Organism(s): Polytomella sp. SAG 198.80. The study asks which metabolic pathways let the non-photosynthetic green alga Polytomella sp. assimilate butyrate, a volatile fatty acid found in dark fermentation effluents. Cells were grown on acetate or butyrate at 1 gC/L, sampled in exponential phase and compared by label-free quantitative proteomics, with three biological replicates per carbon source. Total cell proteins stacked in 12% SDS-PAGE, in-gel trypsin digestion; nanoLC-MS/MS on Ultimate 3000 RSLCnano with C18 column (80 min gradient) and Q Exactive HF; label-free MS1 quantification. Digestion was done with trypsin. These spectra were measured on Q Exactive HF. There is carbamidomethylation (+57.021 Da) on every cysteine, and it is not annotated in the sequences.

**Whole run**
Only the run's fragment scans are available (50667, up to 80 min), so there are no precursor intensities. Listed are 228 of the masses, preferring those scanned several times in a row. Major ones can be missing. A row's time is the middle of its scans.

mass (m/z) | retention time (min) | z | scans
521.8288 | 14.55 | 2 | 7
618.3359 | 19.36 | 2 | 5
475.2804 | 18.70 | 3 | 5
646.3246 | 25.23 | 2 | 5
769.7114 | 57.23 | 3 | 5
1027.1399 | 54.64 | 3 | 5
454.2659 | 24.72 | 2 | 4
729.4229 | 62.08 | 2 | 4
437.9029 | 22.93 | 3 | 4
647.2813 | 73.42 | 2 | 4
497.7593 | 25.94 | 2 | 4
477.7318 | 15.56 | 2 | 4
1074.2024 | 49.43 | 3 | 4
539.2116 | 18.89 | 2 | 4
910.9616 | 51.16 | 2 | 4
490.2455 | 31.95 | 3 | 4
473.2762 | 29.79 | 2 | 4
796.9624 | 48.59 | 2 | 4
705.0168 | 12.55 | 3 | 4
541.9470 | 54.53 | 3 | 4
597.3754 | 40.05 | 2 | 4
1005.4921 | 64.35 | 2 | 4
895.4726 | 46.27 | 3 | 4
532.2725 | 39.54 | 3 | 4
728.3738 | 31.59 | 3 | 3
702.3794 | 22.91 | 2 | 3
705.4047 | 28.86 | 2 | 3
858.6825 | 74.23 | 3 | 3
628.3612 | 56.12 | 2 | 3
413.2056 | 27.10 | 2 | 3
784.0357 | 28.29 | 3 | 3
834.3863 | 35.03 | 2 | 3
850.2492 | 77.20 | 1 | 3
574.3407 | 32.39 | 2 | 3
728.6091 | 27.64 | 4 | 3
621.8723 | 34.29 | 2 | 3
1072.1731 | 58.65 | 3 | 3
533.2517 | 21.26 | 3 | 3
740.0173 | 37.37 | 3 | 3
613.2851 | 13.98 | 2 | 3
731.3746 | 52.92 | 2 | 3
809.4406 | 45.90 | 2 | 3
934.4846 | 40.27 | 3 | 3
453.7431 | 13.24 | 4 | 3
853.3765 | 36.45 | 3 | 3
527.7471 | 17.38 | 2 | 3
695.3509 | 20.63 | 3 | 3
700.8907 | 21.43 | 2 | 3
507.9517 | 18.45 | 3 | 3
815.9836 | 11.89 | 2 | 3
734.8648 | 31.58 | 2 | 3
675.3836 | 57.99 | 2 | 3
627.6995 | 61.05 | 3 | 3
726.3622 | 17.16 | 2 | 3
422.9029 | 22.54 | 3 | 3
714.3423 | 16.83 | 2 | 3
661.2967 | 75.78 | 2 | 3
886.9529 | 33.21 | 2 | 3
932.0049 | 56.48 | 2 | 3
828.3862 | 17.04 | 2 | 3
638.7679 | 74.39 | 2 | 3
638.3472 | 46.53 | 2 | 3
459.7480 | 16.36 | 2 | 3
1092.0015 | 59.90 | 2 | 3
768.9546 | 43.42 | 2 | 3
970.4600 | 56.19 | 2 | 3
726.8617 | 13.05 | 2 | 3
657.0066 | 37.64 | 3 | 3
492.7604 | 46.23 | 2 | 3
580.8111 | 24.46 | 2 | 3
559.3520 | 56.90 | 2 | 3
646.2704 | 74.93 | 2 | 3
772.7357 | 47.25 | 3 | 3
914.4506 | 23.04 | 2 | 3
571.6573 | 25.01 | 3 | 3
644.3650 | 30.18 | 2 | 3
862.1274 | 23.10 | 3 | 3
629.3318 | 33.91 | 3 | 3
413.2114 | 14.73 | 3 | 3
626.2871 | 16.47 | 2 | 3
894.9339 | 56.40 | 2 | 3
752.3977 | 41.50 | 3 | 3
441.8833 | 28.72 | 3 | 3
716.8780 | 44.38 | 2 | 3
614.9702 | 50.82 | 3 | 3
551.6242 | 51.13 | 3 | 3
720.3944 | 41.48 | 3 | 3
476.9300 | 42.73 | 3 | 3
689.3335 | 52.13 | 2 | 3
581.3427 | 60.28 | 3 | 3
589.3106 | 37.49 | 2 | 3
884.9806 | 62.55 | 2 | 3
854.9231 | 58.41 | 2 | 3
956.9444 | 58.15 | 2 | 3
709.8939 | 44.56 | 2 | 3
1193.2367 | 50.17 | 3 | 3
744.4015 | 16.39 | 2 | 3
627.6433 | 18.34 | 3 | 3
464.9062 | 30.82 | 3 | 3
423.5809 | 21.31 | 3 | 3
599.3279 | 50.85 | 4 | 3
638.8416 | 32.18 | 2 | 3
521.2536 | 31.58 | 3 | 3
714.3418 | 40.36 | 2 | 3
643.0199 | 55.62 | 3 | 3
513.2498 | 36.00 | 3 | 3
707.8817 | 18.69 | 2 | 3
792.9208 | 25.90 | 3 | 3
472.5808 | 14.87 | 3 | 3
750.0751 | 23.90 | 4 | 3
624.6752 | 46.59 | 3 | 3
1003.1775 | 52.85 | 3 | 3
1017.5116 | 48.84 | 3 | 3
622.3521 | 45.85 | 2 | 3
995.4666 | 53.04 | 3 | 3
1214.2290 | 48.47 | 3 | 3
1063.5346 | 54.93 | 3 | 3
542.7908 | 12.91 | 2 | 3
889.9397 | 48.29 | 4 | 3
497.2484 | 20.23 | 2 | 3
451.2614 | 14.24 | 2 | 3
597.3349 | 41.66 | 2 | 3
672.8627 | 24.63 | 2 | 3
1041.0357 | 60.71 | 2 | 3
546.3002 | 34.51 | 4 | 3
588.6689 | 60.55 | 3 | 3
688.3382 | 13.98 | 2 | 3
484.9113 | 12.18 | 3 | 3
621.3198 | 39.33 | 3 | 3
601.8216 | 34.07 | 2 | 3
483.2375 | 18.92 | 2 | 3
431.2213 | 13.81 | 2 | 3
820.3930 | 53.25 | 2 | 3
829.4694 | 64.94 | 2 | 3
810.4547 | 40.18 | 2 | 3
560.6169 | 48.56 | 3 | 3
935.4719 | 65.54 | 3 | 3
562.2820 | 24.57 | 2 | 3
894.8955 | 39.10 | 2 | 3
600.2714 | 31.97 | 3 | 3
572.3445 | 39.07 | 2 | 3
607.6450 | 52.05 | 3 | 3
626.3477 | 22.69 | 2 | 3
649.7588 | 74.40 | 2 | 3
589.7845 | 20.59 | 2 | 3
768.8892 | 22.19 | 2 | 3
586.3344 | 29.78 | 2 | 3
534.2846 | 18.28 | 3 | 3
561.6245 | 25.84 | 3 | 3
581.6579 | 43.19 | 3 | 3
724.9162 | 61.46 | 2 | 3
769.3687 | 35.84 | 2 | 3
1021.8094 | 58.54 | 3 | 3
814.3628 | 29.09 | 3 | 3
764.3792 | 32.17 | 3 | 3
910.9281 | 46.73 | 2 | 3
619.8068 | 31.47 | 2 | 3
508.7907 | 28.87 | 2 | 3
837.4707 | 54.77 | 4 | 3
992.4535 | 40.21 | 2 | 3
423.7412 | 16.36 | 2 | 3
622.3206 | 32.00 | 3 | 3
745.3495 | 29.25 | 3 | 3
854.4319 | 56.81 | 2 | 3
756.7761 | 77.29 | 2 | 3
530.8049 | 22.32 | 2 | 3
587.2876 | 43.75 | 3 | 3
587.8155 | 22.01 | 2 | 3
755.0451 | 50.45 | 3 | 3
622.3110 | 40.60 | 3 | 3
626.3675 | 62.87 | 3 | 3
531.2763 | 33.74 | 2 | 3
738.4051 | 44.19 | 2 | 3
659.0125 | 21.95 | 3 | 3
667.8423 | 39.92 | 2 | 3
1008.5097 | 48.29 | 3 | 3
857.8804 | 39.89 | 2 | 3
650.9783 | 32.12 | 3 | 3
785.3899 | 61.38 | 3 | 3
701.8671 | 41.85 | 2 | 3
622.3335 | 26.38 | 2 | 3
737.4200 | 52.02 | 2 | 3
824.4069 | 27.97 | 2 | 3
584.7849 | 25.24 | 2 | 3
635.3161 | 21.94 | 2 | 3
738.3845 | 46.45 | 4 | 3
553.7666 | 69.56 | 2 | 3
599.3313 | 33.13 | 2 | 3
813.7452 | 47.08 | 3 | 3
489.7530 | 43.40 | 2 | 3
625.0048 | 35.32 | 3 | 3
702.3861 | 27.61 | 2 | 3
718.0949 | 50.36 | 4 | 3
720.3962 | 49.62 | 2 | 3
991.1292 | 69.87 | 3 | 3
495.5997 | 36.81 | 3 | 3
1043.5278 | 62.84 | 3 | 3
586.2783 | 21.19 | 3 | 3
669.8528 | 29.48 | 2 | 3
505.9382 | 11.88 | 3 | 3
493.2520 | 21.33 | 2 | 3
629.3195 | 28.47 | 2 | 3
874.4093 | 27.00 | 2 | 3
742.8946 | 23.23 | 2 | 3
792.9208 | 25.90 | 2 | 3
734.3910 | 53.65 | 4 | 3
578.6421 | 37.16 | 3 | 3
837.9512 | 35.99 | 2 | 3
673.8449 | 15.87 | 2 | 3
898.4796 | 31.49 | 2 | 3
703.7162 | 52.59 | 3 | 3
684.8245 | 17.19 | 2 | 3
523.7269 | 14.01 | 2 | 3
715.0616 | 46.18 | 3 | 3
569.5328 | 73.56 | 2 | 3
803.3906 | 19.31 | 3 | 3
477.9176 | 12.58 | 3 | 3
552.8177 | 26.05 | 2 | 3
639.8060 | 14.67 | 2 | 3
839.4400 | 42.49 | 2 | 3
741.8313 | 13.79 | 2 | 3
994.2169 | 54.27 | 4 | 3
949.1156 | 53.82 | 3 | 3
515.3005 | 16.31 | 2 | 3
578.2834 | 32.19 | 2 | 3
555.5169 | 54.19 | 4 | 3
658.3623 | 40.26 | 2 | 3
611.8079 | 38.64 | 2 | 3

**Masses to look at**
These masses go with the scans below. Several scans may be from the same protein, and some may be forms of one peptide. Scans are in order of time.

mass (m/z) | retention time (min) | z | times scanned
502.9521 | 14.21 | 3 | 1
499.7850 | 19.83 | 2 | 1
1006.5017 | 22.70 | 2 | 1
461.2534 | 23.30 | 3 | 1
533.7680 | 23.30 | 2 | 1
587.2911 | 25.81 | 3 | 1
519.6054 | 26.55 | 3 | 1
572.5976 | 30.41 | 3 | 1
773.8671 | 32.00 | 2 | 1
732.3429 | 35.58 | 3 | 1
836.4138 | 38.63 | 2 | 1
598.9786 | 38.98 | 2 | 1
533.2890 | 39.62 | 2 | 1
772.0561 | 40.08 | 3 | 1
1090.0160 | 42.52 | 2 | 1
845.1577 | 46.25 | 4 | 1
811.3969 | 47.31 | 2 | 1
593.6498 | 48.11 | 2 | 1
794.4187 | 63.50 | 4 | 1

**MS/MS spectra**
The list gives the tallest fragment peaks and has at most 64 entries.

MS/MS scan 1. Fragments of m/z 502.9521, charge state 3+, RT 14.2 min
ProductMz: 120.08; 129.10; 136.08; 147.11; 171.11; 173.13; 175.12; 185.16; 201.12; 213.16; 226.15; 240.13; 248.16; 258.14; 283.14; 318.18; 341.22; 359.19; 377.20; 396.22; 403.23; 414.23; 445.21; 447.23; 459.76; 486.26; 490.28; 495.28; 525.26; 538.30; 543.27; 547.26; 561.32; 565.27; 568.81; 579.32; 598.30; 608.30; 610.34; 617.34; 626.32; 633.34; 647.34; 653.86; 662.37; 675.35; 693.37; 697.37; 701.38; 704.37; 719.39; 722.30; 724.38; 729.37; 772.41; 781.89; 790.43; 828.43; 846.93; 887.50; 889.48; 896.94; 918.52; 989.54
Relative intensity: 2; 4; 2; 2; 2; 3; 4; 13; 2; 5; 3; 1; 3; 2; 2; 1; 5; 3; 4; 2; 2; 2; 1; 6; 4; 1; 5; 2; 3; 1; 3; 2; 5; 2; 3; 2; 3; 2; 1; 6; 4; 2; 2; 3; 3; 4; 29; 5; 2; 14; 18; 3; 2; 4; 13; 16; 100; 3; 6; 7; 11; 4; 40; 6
What each peak is: no assignments
Sequence: no peptide assigned
Seems to contain ions of: LVAGTALETK [z=2] - y(1) 147.11, b(2) 213.16, y(2) 248.16, b(4) 341.22, y(3) 377.20, y(4) 490.28, y(7) 719.39, y(8) 790.43

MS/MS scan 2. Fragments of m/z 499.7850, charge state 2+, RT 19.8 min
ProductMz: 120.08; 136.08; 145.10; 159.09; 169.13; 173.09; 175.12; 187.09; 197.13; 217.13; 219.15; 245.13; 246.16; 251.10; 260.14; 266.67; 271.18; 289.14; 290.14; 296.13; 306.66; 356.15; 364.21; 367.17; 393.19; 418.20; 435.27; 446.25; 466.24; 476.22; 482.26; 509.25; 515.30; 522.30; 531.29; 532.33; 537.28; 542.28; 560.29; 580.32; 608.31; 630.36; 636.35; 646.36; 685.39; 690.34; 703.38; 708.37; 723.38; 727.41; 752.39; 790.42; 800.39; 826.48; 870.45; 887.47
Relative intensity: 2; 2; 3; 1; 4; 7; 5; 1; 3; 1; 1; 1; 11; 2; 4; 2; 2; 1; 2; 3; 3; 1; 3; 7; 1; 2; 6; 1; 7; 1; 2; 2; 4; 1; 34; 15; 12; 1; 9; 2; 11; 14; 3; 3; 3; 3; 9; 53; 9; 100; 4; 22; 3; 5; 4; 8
What each peak is:
- 145.10: a(2)
- 169.13: int(VP-CO)
- 173.09: b(2)
- 175.12: y(1)
- 197.13: int(VP)
- 246.16: y(2)
- 364.21: y(7)++
- 418.20: y(4)
- 482.26: int(PVLGD)
- 531.29: y(5)
- 630.36: y(6)
- 727.41: y(7)
- 826.48: y(8)
Sequence: TAVPVLGDAR - confident, 99%

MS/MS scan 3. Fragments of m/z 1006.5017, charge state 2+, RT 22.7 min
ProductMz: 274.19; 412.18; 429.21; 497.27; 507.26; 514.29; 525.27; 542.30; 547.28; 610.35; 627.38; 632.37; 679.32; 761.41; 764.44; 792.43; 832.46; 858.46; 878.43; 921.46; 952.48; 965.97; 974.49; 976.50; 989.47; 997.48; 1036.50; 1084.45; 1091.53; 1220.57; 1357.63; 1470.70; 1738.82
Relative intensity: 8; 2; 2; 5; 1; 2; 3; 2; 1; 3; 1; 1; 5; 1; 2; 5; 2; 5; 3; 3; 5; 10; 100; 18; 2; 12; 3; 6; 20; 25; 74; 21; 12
What each peak is:
- 274.19: y(2)
- 412.18: b(5)-NH3
- 429.21: b(5)
- 514.29: a(6)
- 525.27: b(6)-NH3
- 542.30: b(6)
- 547.28: y(5)
- 679.32: y(13)++
- 761.41: y(7)
- 764.44: a(8)
- 792.43: b(8)
- 832.46: y(8)
- 976.50: y(10)
- 1036.50: b(10)
- 1091.53: y(11)
- 1220.57: y(12)
- 1357.63: y(13)
- 1470.70: y(14)
- 1738.82: b(18)
Sequence: LGSGNLIHEDGSATLSADVR - confident, 99%

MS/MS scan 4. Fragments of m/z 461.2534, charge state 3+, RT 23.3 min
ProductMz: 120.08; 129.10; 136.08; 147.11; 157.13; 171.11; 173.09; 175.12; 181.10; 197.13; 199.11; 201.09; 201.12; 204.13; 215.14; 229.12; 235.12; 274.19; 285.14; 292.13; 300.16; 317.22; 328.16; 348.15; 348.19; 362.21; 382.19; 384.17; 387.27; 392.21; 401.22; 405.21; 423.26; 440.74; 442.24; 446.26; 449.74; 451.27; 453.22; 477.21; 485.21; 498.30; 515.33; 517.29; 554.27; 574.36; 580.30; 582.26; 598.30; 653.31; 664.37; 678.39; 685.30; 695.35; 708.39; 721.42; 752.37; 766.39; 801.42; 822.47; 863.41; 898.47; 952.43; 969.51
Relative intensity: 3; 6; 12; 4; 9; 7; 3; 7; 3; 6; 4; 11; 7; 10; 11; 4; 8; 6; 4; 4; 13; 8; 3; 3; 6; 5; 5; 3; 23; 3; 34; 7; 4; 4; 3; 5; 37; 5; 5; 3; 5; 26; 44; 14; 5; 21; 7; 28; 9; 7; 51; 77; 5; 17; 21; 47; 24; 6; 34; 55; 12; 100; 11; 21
What each peak is:
- 120.08: imm. F
- 129.10: y(1)-H2O
- 147.11: y(1)
- 157.13: a(2)
- 204.13: y(2)
- 300.16: int(AEV)
- 317.22: y(3)
- 382.19: int(PHF)
- 392.21: y(7)-H2O++
- 401.22: y(7)++
- 440.74: y(8)-H2O++
- 446.26: y(4)
- 449.74: y(8)++
- 453.22: int(APHF)
- 517.29: y(5)
- 582.26: int(PHFAE)
- 664.37: y(6)
- 695.35: int(PHFAEI)
- 801.42: y(7)
- 898.47: y(8)
- 969.51: y(9)
Sequence: LAEVAPHFAEIGK - confident, 99%

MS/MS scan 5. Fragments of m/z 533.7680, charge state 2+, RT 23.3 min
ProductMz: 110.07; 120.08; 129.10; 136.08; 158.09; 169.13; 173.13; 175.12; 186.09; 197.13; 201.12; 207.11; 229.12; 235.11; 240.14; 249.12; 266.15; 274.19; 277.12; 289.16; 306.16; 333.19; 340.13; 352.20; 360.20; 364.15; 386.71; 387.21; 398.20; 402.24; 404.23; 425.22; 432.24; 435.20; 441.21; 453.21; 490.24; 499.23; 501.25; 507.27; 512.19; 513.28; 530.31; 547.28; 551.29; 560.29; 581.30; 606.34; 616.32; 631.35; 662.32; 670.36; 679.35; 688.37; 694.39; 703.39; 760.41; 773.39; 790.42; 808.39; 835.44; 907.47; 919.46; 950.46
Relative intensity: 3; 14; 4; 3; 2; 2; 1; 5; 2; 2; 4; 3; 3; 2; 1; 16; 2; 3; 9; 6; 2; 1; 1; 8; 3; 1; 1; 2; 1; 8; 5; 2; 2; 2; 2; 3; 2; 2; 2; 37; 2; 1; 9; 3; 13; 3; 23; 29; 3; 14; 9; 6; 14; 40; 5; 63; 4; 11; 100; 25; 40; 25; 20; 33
What each peak is:
- 120.08: imm. F
- 158.09: y(1)-NH3
- 169.13: int(PV-CO)
- 175.12: y(1)
- 197.13: int(PV)
- 249.12: a(2)
- 277.12: b(2)
- 352.20: y(6)++
- 360.20: y(3)
- 364.15: b(3)
- 386.71: y(7)-H2O++
- 490.24: y(4)-NH3
- 507.27: y(4)
- 606.34: y(5)
- 703.39: y(6)
- 773.39: y(7)-NH3
- 790.42: y(7)
- 919.46: y(8)
Sequence: FESPVFNAR - confident, 99%

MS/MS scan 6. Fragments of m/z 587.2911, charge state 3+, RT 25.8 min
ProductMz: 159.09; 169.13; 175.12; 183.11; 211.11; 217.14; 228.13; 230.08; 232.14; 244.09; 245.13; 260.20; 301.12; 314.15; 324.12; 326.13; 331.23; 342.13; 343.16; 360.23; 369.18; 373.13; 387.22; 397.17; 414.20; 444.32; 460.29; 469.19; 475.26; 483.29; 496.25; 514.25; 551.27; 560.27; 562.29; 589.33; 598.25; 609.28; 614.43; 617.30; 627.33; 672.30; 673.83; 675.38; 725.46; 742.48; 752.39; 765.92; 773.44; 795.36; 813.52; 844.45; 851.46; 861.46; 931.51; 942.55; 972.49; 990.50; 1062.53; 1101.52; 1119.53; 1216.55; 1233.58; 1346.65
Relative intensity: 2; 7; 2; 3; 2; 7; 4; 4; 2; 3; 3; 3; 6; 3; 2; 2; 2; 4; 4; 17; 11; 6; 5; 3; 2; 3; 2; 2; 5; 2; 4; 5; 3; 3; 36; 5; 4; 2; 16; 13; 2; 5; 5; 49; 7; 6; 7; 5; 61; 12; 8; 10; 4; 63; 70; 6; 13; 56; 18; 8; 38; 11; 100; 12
What each peak is:
- 159.09: imm. W
- 175.12: y(1)
- 211.11: b(2)-NH3
- 228.13: b(2)
- 230.08: int(ND)
- 232.14: y(2)
- 244.09: int(NE)
- 301.12: int(NDA)
- 326.13: b(3)-NH3
- 343.16: b(3)
- 360.23: y(3)
- 373.13: int(NEE)
- 397.17: b(4)-NH3
- 414.20: b(4)
- 475.26: y(4)
- 551.27: y(9)-H2O++
- 560.27: y(9)++
- 562.29: y(5)
- 617.30: y(10)++
- 673.83: y(11)++
- 675.38: y(6)
- 861.46: y(7)
- 972.49: y(8)-H2O
- 990.50: y(8)
- 1101.52: y(9)-H2O
- 1119.53: y(9)
- 1216.55: y(10)-NH3
- 1233.58: y(10)
Sequence: LNDAINEEWLSDKGR - confident, 99%

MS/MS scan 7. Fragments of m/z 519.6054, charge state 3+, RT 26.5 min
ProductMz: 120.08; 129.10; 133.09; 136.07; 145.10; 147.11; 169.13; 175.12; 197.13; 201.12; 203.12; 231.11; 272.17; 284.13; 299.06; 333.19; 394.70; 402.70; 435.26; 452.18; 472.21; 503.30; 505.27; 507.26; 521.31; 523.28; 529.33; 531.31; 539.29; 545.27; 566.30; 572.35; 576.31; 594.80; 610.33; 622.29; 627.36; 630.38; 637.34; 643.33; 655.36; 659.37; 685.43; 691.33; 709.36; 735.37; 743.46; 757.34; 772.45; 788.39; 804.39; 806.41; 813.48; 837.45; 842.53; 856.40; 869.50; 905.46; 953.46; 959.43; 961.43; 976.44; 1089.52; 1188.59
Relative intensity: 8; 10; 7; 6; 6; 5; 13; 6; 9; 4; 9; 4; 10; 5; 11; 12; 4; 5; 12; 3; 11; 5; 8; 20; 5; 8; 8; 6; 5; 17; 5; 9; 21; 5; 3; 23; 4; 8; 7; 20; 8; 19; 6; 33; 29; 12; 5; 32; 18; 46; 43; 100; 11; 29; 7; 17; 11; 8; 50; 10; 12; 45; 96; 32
Relative to scan 2, this peptide measures about 558.24 Da heavier. Moved by the same mass, divided by the ion's charge: that scan's y(2) to 804.39 (y(6) here), y(4) to 976.44 (y(8) here), y(5) to 1089.52 (y(9) here), y(6) to 1188.59 (y(10) here), y(7)++ to 643.33 (y(11)++ here).
What each peak is:
- 129.10: y(1)-H2O
- 145.10: a(2)
- 147.11: y(1)
- 333.19: y(2)
- 402.70: y(6)++
- 472.21: int(DARE)
- 545.27: y(9)++
- 594.80: y(10)++
- 643.33: y(11)++
- 804.39: y(6)
- 976.44: y(8)
- 1089.52: y(9)
- 1188.59: y(10)
Sequence: TAVPVLGDAREDWK - confident, 99%
Looks chimeric with: GIPLQEALAK [z=2] - y(5) 531.31, y(6) 659.37, y(7) 772.45, y(8) 869.50

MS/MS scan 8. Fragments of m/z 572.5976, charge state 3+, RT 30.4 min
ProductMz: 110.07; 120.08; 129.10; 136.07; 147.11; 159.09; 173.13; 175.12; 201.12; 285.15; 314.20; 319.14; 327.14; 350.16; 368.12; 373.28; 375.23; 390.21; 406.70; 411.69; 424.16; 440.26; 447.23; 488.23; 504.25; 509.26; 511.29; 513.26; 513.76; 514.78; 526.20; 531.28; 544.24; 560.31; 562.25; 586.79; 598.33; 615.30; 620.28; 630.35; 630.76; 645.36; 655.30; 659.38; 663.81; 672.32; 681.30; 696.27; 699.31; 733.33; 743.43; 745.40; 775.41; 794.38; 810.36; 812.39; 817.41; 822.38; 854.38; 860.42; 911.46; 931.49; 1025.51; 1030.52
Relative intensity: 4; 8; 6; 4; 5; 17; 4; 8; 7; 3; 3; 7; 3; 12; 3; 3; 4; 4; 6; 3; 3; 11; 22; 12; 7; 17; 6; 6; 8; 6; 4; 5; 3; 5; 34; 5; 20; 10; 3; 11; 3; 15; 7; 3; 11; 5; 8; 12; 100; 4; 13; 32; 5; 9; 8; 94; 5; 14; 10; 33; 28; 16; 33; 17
What each peak is:
- 110.07: imm. H
- 120.08: imm. F
- 159.09: imm. W
- 175.12: y(1)
- 319.14: int(NGF)
- 350.16: y(6)++
- 406.70: y(7)++
- 447.23: y(4)
- 504.25: y(9)-H2O++
- 513.26: y(9)++
- 513.76: y(9)++ isotope
- 526.20: b(5)-H2O
- 544.24: y(5)-H2O
- 562.25: y(5)
- 586.79: y(10)++
- 615.30: y(11)++
- 663.81: y(12)-NH3++
- 672.32: y(12)++
- 681.30: y(6)-H2O
- 699.31: y(6)
- 794.38: y(7)-H2O
- 812.39: y(7)
- 911.46: y(8)
- 1025.51: y(9)
Sequence: EGWNGFNVLHDNASR - confident, 99%

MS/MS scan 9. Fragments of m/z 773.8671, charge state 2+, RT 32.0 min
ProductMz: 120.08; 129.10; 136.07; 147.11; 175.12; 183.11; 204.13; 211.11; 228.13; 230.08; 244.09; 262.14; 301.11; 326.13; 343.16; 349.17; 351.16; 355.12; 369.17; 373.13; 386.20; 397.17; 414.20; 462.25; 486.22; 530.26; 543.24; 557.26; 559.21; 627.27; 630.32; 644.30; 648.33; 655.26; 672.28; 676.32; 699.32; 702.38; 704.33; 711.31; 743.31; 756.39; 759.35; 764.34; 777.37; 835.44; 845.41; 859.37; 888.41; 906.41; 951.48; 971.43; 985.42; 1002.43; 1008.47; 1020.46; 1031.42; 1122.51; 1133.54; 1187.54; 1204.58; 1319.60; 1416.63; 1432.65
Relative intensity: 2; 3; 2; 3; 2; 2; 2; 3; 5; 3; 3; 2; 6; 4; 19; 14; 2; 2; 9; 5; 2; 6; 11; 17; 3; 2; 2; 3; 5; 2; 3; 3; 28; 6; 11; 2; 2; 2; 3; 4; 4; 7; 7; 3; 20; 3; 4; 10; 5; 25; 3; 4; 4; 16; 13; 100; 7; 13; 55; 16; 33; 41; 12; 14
Compared with scan 6, the neutral mass is about 213.13 Da lighter. Recurring here: that scan's b(2), b(3) and b(4). Moved by the same mass: scan 6's y(4) to 262.14 (y(2) here), y(5) to 349.17 (y(3) here), y(6) to 462.25 (y(4) here), y(7) to 648.33 (y(5) here), y(8) to 777.37 (y(6) here).
What each peak is:
- 129.10: y(1)-H2O
- 147.11: y(1)
- 211.11: b(2)-NH3
- 228.13: b(2)
- 230.08: int(ND)
- 244.09: int(NE)
- 262.14: y(2)
- 301.11: int(NDA)
- 326.13: b(3)-NH3
- 343.16: b(3)
- 349.17: y(3)
- 355.12: int(NEE-H2O)
- 373.13: int(NEE)
- 386.20: a(4)
- 397.17: b(4)-NH3
- 414.20: b(4)
- 462.25: y(4)
- 486.22: int(INEE)
- 559.21: int(NEEW)
- 630.32: y(5)-H2O
- 648.33: y(5)
- 777.37: y(6)
- 906.41: y(7)
- 1020.46: y(8)
- 1133.54: y(9)
- 1187.54: y(10)-NH3
- 1204.58: y(10)
- 1319.60: y(11)
- 1416.63: y(12)-NH3
Sequence: LNDAINEEWLSDK - confident, 99%

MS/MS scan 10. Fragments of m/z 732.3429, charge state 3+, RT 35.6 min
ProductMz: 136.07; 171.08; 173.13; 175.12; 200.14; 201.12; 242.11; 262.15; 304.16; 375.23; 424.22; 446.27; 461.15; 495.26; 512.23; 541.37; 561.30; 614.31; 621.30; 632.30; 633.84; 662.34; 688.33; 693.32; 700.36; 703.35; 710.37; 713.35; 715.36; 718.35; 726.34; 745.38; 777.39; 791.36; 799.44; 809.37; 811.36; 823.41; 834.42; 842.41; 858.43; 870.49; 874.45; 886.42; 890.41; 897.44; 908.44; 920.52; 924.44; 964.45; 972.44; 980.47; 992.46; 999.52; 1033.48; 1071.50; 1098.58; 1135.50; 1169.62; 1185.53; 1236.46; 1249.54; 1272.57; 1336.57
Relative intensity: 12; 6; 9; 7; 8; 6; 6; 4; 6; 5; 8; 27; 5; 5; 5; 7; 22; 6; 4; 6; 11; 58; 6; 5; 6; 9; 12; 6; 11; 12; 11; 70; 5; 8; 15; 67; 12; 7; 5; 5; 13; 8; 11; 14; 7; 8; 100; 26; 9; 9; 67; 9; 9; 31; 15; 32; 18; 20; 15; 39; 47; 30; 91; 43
What each peak is:
- 136.07: imm. Y
- 171.08: b(2)-H2O
- 175.12: y(1)
- 242.11: b(3)-H2O
- 262.15: y(2)
- 375.23: y(3)
- 446.27: y(4)
- 561.30: y(5)
- 614.31: b(7)-H2O
- 662.34: y(6)
- 726.34: parent-H2O+++
- 745.38: y(7)-CH4SO
- 791.36: y(7)-H2O
- 809.37: y(7)
- 842.41: b(9)-NH3
- 908.44: y(8)-CH4SO
- 972.44: y(8)
- 1071.50: y(9)-CH4SO
- 1135.50: y(9)
- 1249.54: y(10)
- 1272.57: y(11)-CH4SO
- 1336.57: y(11)
Sequence: STASLATNISNYYM[Oxidation]TDAISR - confident, 99%

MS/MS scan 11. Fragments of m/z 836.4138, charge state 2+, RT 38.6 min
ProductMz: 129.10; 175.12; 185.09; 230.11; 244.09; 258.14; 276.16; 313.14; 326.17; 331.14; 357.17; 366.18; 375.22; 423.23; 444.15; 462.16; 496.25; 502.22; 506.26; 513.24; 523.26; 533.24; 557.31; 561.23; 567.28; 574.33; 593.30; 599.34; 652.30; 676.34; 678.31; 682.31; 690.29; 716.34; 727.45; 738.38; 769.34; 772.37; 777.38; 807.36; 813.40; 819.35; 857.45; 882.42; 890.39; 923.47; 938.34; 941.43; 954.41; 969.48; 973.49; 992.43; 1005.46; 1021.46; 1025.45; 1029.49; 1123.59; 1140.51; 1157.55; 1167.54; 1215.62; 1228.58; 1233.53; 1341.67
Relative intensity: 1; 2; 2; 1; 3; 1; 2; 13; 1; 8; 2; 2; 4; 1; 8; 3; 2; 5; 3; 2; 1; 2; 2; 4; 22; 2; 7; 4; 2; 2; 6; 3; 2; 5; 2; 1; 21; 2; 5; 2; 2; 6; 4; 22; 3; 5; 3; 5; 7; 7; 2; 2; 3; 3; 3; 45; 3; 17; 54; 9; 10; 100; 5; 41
What each peak is:
- 175.12: y(1)
- 185.09: b(2)-H2O
- 230.11: int(TQ)
- 244.09: int(DAG)
- 496.25: y(4)
- 567.28: y(5)
- 682.31: y(6)
- 769.34: y(7)
- 777.38: y(14)-NH3++
- 882.42: y(8)
- 973.49: b(9)-NH3
- 1029.49: y(9)
- 1140.51: y(10)-NH3
- 1157.55: y(10)
- 1228.58: y(11)
- 1341.67: y(12)
Sequence: TTQIAQFISDAGYTR - confident, 99%

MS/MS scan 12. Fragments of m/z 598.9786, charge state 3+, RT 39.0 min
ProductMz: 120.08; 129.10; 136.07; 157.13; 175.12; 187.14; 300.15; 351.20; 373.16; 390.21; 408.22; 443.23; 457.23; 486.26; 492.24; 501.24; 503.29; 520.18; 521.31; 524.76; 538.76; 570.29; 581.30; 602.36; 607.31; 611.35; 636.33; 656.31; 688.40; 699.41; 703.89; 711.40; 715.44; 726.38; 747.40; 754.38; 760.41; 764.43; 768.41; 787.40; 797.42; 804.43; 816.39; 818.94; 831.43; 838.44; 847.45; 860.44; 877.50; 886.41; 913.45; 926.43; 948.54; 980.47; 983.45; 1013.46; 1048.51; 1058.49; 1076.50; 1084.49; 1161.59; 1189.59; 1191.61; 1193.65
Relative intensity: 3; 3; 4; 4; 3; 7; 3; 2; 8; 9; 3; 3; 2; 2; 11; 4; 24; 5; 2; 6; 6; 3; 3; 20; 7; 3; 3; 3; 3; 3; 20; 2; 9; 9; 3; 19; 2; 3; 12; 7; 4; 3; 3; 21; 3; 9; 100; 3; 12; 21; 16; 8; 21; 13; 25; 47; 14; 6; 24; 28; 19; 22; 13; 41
What each peak is:
- 120.08: imm. F
- 129.10: y(1)-H2O
- 157.13: a(2)
- 300.15: b(3)
- 408.22: y(3)
- 503.29: y(4)-H2O
- 521.31: y(4)
- 636.33: y(5)
- 747.40: y(6)-NH3
- 764.43: y(6)
- 816.39: b(15)-NH3++
- 877.50: y(7)
- 948.54: y(8)
Sequence: LADAESM[Oxidation]IALKDLFNK - probable, 90%

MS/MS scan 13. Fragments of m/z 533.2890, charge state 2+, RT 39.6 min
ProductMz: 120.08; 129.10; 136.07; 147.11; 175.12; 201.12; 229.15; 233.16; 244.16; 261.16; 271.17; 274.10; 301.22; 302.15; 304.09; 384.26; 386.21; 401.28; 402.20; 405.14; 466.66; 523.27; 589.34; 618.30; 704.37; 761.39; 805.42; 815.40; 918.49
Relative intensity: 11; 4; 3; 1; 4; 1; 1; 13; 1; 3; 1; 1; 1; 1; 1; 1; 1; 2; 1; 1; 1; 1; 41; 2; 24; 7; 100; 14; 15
What each peak is:
- 120.08: imm. F
- 175.12: y(1)
- 233.16: a(2)
- 261.16: b(2)
- 271.17: y(2)-NH3
- 274.10: int(TDG)
- 302.15: int(GML)
- 304.09: int(DGM)
- 384.26: y(3)-NH3
- 401.28: y(3)
- 405.14: int(TDGM)
- 589.34: y(5)
- 704.37: y(6)
- 805.42: y(7)
- 918.49: y(8)
Sequence: FLTDGMLLR - confident, 99%

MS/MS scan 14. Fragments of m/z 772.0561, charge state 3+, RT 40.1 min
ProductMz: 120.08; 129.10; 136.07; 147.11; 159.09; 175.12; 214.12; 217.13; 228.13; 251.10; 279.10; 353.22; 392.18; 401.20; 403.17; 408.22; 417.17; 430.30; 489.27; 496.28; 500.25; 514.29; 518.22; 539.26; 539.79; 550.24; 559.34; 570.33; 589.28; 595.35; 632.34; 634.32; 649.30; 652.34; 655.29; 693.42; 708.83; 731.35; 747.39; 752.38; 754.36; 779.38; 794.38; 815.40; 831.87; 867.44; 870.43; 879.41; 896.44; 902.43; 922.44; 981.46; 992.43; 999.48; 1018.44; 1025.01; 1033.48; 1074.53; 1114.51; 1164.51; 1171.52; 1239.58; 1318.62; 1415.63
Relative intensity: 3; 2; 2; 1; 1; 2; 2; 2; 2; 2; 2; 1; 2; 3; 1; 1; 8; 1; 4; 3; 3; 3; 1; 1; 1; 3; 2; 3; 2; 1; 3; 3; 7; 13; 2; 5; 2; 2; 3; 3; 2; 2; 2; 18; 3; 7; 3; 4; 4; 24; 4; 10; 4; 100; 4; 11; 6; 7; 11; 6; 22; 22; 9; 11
What each peak is:
- 120.08: b(2)-H2O++
- 136.07: imm. Y
- 175.12: y(1)
- 228.13: int(NI)
- 251.10: int(SY)
- 353.22: b(3)-NH3
- 417.17: int(PFGD)
- 489.27: y(4)
- 500.25: y(8)++
- 595.35: b(5)-NH3
- 634.32: y(5)-H2O
- 652.34: y(5)
- 693.42: b(6)-H2O
- 815.40: y(6)
- 902.43: y(7)
- 981.46: y(8)-H2O
- 999.48: y(8)
- 1114.51: y(9)
- 1171.52: y(10)
Sequence: QKIELVSTPFGDPSYYSNIR - probable, 90%

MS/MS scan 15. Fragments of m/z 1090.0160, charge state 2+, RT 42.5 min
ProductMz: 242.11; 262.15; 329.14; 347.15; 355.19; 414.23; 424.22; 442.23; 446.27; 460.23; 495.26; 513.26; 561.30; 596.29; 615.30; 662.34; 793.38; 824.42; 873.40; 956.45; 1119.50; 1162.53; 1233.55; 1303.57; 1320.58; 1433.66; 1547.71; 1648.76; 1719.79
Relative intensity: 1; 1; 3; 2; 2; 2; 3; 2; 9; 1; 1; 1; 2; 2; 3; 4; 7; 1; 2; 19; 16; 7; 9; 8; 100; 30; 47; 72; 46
Compared with scan 10, this peptide measures about 15.99 Da lighter. Shared peaks include that scan's y(2), y(4), y(5) and y(6). Moved by the same mass: scan 10's y(7) to 793.38, y(8) to 956.45, y(9) to 1119.50, y(10) to 1233.55, y(11) to 1320.58.
What each peak is:
- 242.11: b(3)-H2O
- 262.15: y(2)
- 329.14: b(4)-H2O
- 347.15: b(4)
- 442.23: b(5)-H2O
- 446.27: y(4)
- 460.23: b(5)
- 513.26: b(6)-H2O
- 561.30: y(5)
- 662.34: y(6)
- 793.38: y(7)
- 956.45: y(8)
- 1119.50: y(9)
- 1233.55: y(10)
- 1303.57: y(11)-NH3
- 1320.58: y(11)
- 1433.66: y(12)
- 1547.71: y(13)
- 1648.76: y(14)
- 1719.79: y(15)
Sequence: STASLATNISNYYMTDAISR - confident, 99%

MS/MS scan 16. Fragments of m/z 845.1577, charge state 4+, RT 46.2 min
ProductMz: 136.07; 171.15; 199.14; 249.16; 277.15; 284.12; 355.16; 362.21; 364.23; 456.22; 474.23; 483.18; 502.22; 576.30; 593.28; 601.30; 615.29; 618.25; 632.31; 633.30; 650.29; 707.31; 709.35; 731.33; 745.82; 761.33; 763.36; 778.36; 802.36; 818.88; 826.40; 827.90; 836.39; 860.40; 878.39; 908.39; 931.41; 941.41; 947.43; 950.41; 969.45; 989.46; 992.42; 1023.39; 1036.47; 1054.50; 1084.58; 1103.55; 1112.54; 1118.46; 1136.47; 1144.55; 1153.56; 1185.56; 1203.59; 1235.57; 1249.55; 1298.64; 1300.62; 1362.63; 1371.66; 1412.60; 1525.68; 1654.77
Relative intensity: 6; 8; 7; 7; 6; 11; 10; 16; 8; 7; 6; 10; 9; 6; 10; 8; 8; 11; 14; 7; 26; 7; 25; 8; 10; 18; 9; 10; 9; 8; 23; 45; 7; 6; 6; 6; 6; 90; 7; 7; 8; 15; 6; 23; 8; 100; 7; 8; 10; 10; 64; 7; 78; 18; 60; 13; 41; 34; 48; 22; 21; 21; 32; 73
What each peak is:
- 136.07: imm. Y
- 171.15: a(2)
- 199.14: b(2)
- 249.16: int(YL-CO)
- 277.15: int(YL)
- 284.12: int(PAD)
- 355.16: int(PADA)
- 362.21: b(3)
- 456.22: y(4)
- 502.22: int(PADAF)
- 593.28: y(5)
- 601.30: int(PADAFV)
- 650.29: y(6)
- 761.33: y(7)-NH3
- 778.36: y(7)
- 818.88: y(15)-H2O++
- 827.90: y(15)++
- 941.41: y(8)
- 1036.47: y(9)-H2O
- 1054.50: y(9)
- 1153.56: y(10)
- 1300.62: y(11)
- 1371.66: y(12)
- 1654.77: y(15)
Sequence: VVYLLGSDDFKDEEIPADAFVIYQGHHGDK - probable, 90%

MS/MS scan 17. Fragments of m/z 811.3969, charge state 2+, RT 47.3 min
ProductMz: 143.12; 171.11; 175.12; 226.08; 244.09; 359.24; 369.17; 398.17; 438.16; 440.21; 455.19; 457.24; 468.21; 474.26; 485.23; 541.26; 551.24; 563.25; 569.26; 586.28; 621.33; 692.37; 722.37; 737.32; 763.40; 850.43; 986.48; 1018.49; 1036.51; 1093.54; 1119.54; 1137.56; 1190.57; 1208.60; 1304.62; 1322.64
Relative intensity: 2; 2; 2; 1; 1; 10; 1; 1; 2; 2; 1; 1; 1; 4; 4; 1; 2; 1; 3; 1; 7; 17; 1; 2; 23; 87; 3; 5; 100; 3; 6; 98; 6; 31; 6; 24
What each peak is:
- 143.12: a(2)
- 171.11: b(2)
- 175.12: y(1)
- 226.08: int(EN-H2O)
- 244.09: int(EN)
- 359.24: y(3)
- 457.24: y(4)-NH3
- 468.21: b(5)-NH3
- 474.26: y(4)
- 485.23: b(5)
- 569.26: b(6)-NH3
- 586.28: b(6)
- 621.33: y(5)
- 692.37: y(6)
- 763.40: y(7)
- 850.43: y(8)
- 1036.51: y(9)
- 1137.56: y(10)
- 1208.60: y(11)
- 1304.62: y(12)-H2O
- 1322.64: y(12)
Sequence: GLENATWSAAFDAIR - confident, 99%

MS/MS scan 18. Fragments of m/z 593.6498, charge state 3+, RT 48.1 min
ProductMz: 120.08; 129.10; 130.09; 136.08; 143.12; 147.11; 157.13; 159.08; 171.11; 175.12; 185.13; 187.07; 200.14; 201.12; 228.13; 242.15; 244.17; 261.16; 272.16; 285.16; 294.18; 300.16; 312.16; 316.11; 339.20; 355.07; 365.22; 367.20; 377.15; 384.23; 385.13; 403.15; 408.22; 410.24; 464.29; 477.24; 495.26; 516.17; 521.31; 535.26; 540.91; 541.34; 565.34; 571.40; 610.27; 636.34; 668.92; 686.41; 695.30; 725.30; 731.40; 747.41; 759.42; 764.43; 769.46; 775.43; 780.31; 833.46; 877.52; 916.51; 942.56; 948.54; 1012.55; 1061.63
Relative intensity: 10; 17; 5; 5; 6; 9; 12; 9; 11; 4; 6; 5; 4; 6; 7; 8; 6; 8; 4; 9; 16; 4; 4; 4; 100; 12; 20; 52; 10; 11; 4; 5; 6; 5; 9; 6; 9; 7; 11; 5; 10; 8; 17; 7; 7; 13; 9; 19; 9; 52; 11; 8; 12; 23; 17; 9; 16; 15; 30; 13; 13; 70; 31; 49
Relative to scan 12, the neutral mass is about 15.99 Da lighter. Recurring here: scan 12's b(3), y(3), y(4), y(5), y(6), y(7) and y(8).
What each peak is:
- 120.08: imm. F
- 129.10: y(1)-H2O
- 130.09: y(1)-NH3
- 147.11: y(1)
- 157.13: a(2)
- 185.13: b(2)
- 261.16: y(2)
- 272.16: a(3)
- 300.16: b(3)
- 316.11: int(DAE)
- 403.15: int(DAES)
- 408.22: y(3)
- 521.31: y(4)
- 636.34: y(5)
- 731.40: y(13)-H2O++
- 747.41: y(6)-NH3
- 764.43: y(6)
- 877.52: y(7)
- 948.54: y(8)
- 1061.63: y(9)
Sequence: LADAESMIALKDLFNK - confident, 99%

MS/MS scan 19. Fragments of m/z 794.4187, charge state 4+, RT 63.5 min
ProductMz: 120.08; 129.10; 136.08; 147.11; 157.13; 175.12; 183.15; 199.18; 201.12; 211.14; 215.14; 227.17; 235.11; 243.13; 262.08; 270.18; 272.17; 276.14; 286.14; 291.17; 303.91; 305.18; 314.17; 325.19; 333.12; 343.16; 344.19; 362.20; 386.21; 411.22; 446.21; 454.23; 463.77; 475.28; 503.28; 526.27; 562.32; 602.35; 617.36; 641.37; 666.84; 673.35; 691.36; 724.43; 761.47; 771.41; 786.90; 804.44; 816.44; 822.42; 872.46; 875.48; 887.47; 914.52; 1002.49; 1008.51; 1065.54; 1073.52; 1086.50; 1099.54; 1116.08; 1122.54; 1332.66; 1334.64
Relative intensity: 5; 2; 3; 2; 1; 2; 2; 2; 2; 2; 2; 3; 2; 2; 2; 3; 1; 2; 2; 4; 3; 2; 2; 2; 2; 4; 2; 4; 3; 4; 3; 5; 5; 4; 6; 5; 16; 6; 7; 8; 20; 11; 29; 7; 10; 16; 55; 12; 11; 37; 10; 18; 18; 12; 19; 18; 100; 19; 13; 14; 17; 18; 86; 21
What each peak is:
- 129.10: a(2)
- 136.08: imm. Y
- 147.11: y(1)
- 270.18: b(3)
- 286.14: int(VGE)
- 291.17: y(3)
- 314.17: int(ALE)
- 343.16: int(GADV)
- 344.19: y(4)-H2O
- 362.20: y(4)
- 475.28: y(5)
- 562.32: y(6)
- 673.35: y(7)-H2O
- 691.36: y(7)
- 804.44: y(8)
- 875.48: y(9)
- 887.47: b(16)++
- 1065.54: b(20)++
Sequence: VGLVGEKVDLTYAYQHLGADVAALESLASGK - probable, 90%

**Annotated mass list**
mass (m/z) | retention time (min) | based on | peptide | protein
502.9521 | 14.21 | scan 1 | no label | -
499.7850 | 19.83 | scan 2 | TAVPVLGDAR | 4Fe-4S Mo/W bis-MGD-type domain-containing protein (A0A7S0YAQ0)
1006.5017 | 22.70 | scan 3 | LGSGNLIHEDGSATLSADVR | 4Fe-4S Mo/W bis-MGD-type domain-containing protein (A0A7S0YAQ0)
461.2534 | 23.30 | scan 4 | LAEVAPHFAEIGK | 4Fe-4S Mo/W bis-MGD-type domain-containing protein (A0A7S0YAQ0)
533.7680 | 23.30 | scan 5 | FESPVFNAR | 4Fe-4S Mo/W bis-MGD-type domain-containing protein (A0A7S0YAQ0)
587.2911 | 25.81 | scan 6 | LNDAINEEWLSDKGR | 4Fe-4S Mo/W bis-MGD-type domain-containing protein (A0A7S0YAQ0)
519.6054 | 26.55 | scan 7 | TAVPVLGDAREDWK | 4Fe-4S Mo/W bis-MGD-type domain-containing protein (A0A7S0YAQ0)
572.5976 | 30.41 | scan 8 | EGWNGFNVLHDNASR | 4Fe-4S Mo/W bis-MGD-type domain-containing protein (A0A7S0YAQ0)
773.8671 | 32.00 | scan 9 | LNDAINEEWLSDK | 4Fe-4S Mo/W bis-MGD-type domain-containing protein (A0A7S0YAQ0)
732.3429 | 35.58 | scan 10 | STASLATNISNYYM[Oxidation]TDAISR | 4Fe-4S Mo/W bis-MGD-type domain-containing protein (A0A7S0YAQ0)
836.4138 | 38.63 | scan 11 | TTQIAQFISDAGYTR | RNA helicase (A0A7S0UT96)
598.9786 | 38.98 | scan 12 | LADAESM[Oxidation]IALKDLFNK | 4Fe-4S Mo/W bis-MGD-type domain-containing protein (A0A7S0YAQ0)
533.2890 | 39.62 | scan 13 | FLTDGMLLR | RNA helicase (A0A7S0UT96)
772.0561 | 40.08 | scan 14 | QKIELVSTPFGDPSYYSNIR | RNA helicase (A0A7S0UT96)
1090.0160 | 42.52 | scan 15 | STASLATNISNYYMTDAISR | 4Fe-4S Mo/W bis-MGD-type domain-containing protein (A0A7S0YAQ0)
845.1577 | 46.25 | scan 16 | VVYLLGSDDFKDEEIPADAFVIYQGHHGDK | 4Fe-4S Mo/W bis-MGD-type domain-containing protein (A0A7S0YAQ0)
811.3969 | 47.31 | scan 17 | GLENATWSAAFDAIR | 4Fe-4S Mo/W bis-MGD-type domain-containing protein (A0A7S0YAQ0)
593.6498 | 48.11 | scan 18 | LADAESMIALKDLFNK | 4Fe-4S Mo/W bis-MGD-type domain-containing protein (A0A7S0YAQ0)
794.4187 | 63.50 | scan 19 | VGLVGEKVDLTYAYQHLGADVAALESLASGK | 4Fe-4S Mo/W bis-MGD-type domain-containing protein (A0A7S0YAQ0)

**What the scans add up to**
- Scans 2, 3, 4, 5, 6, 7, 8, 9, 10, 12, 15, 16, 17, 18 and 19: 13 peptides of 4Fe-4S Mo/W bis-MGD-type domain-containing protein (PPAR00522_LOCUS2517, A0A7S0YAQ0, Polytomella parva). These scans cover residues 14-28, 49-63, 81-116, 143-151, 162-192, 238-252, 275-304, 337-350, 375-387 and 412-431 of its 445 residues.
- Scans 11, 13 and 14: 3 peptides of RNA helicase (PPAR00522_LOCUS7690, A0A7S0UT96, Polytomella parva). These scans cover residues 71-85, 137-145 and 572-591 of its 701 residues.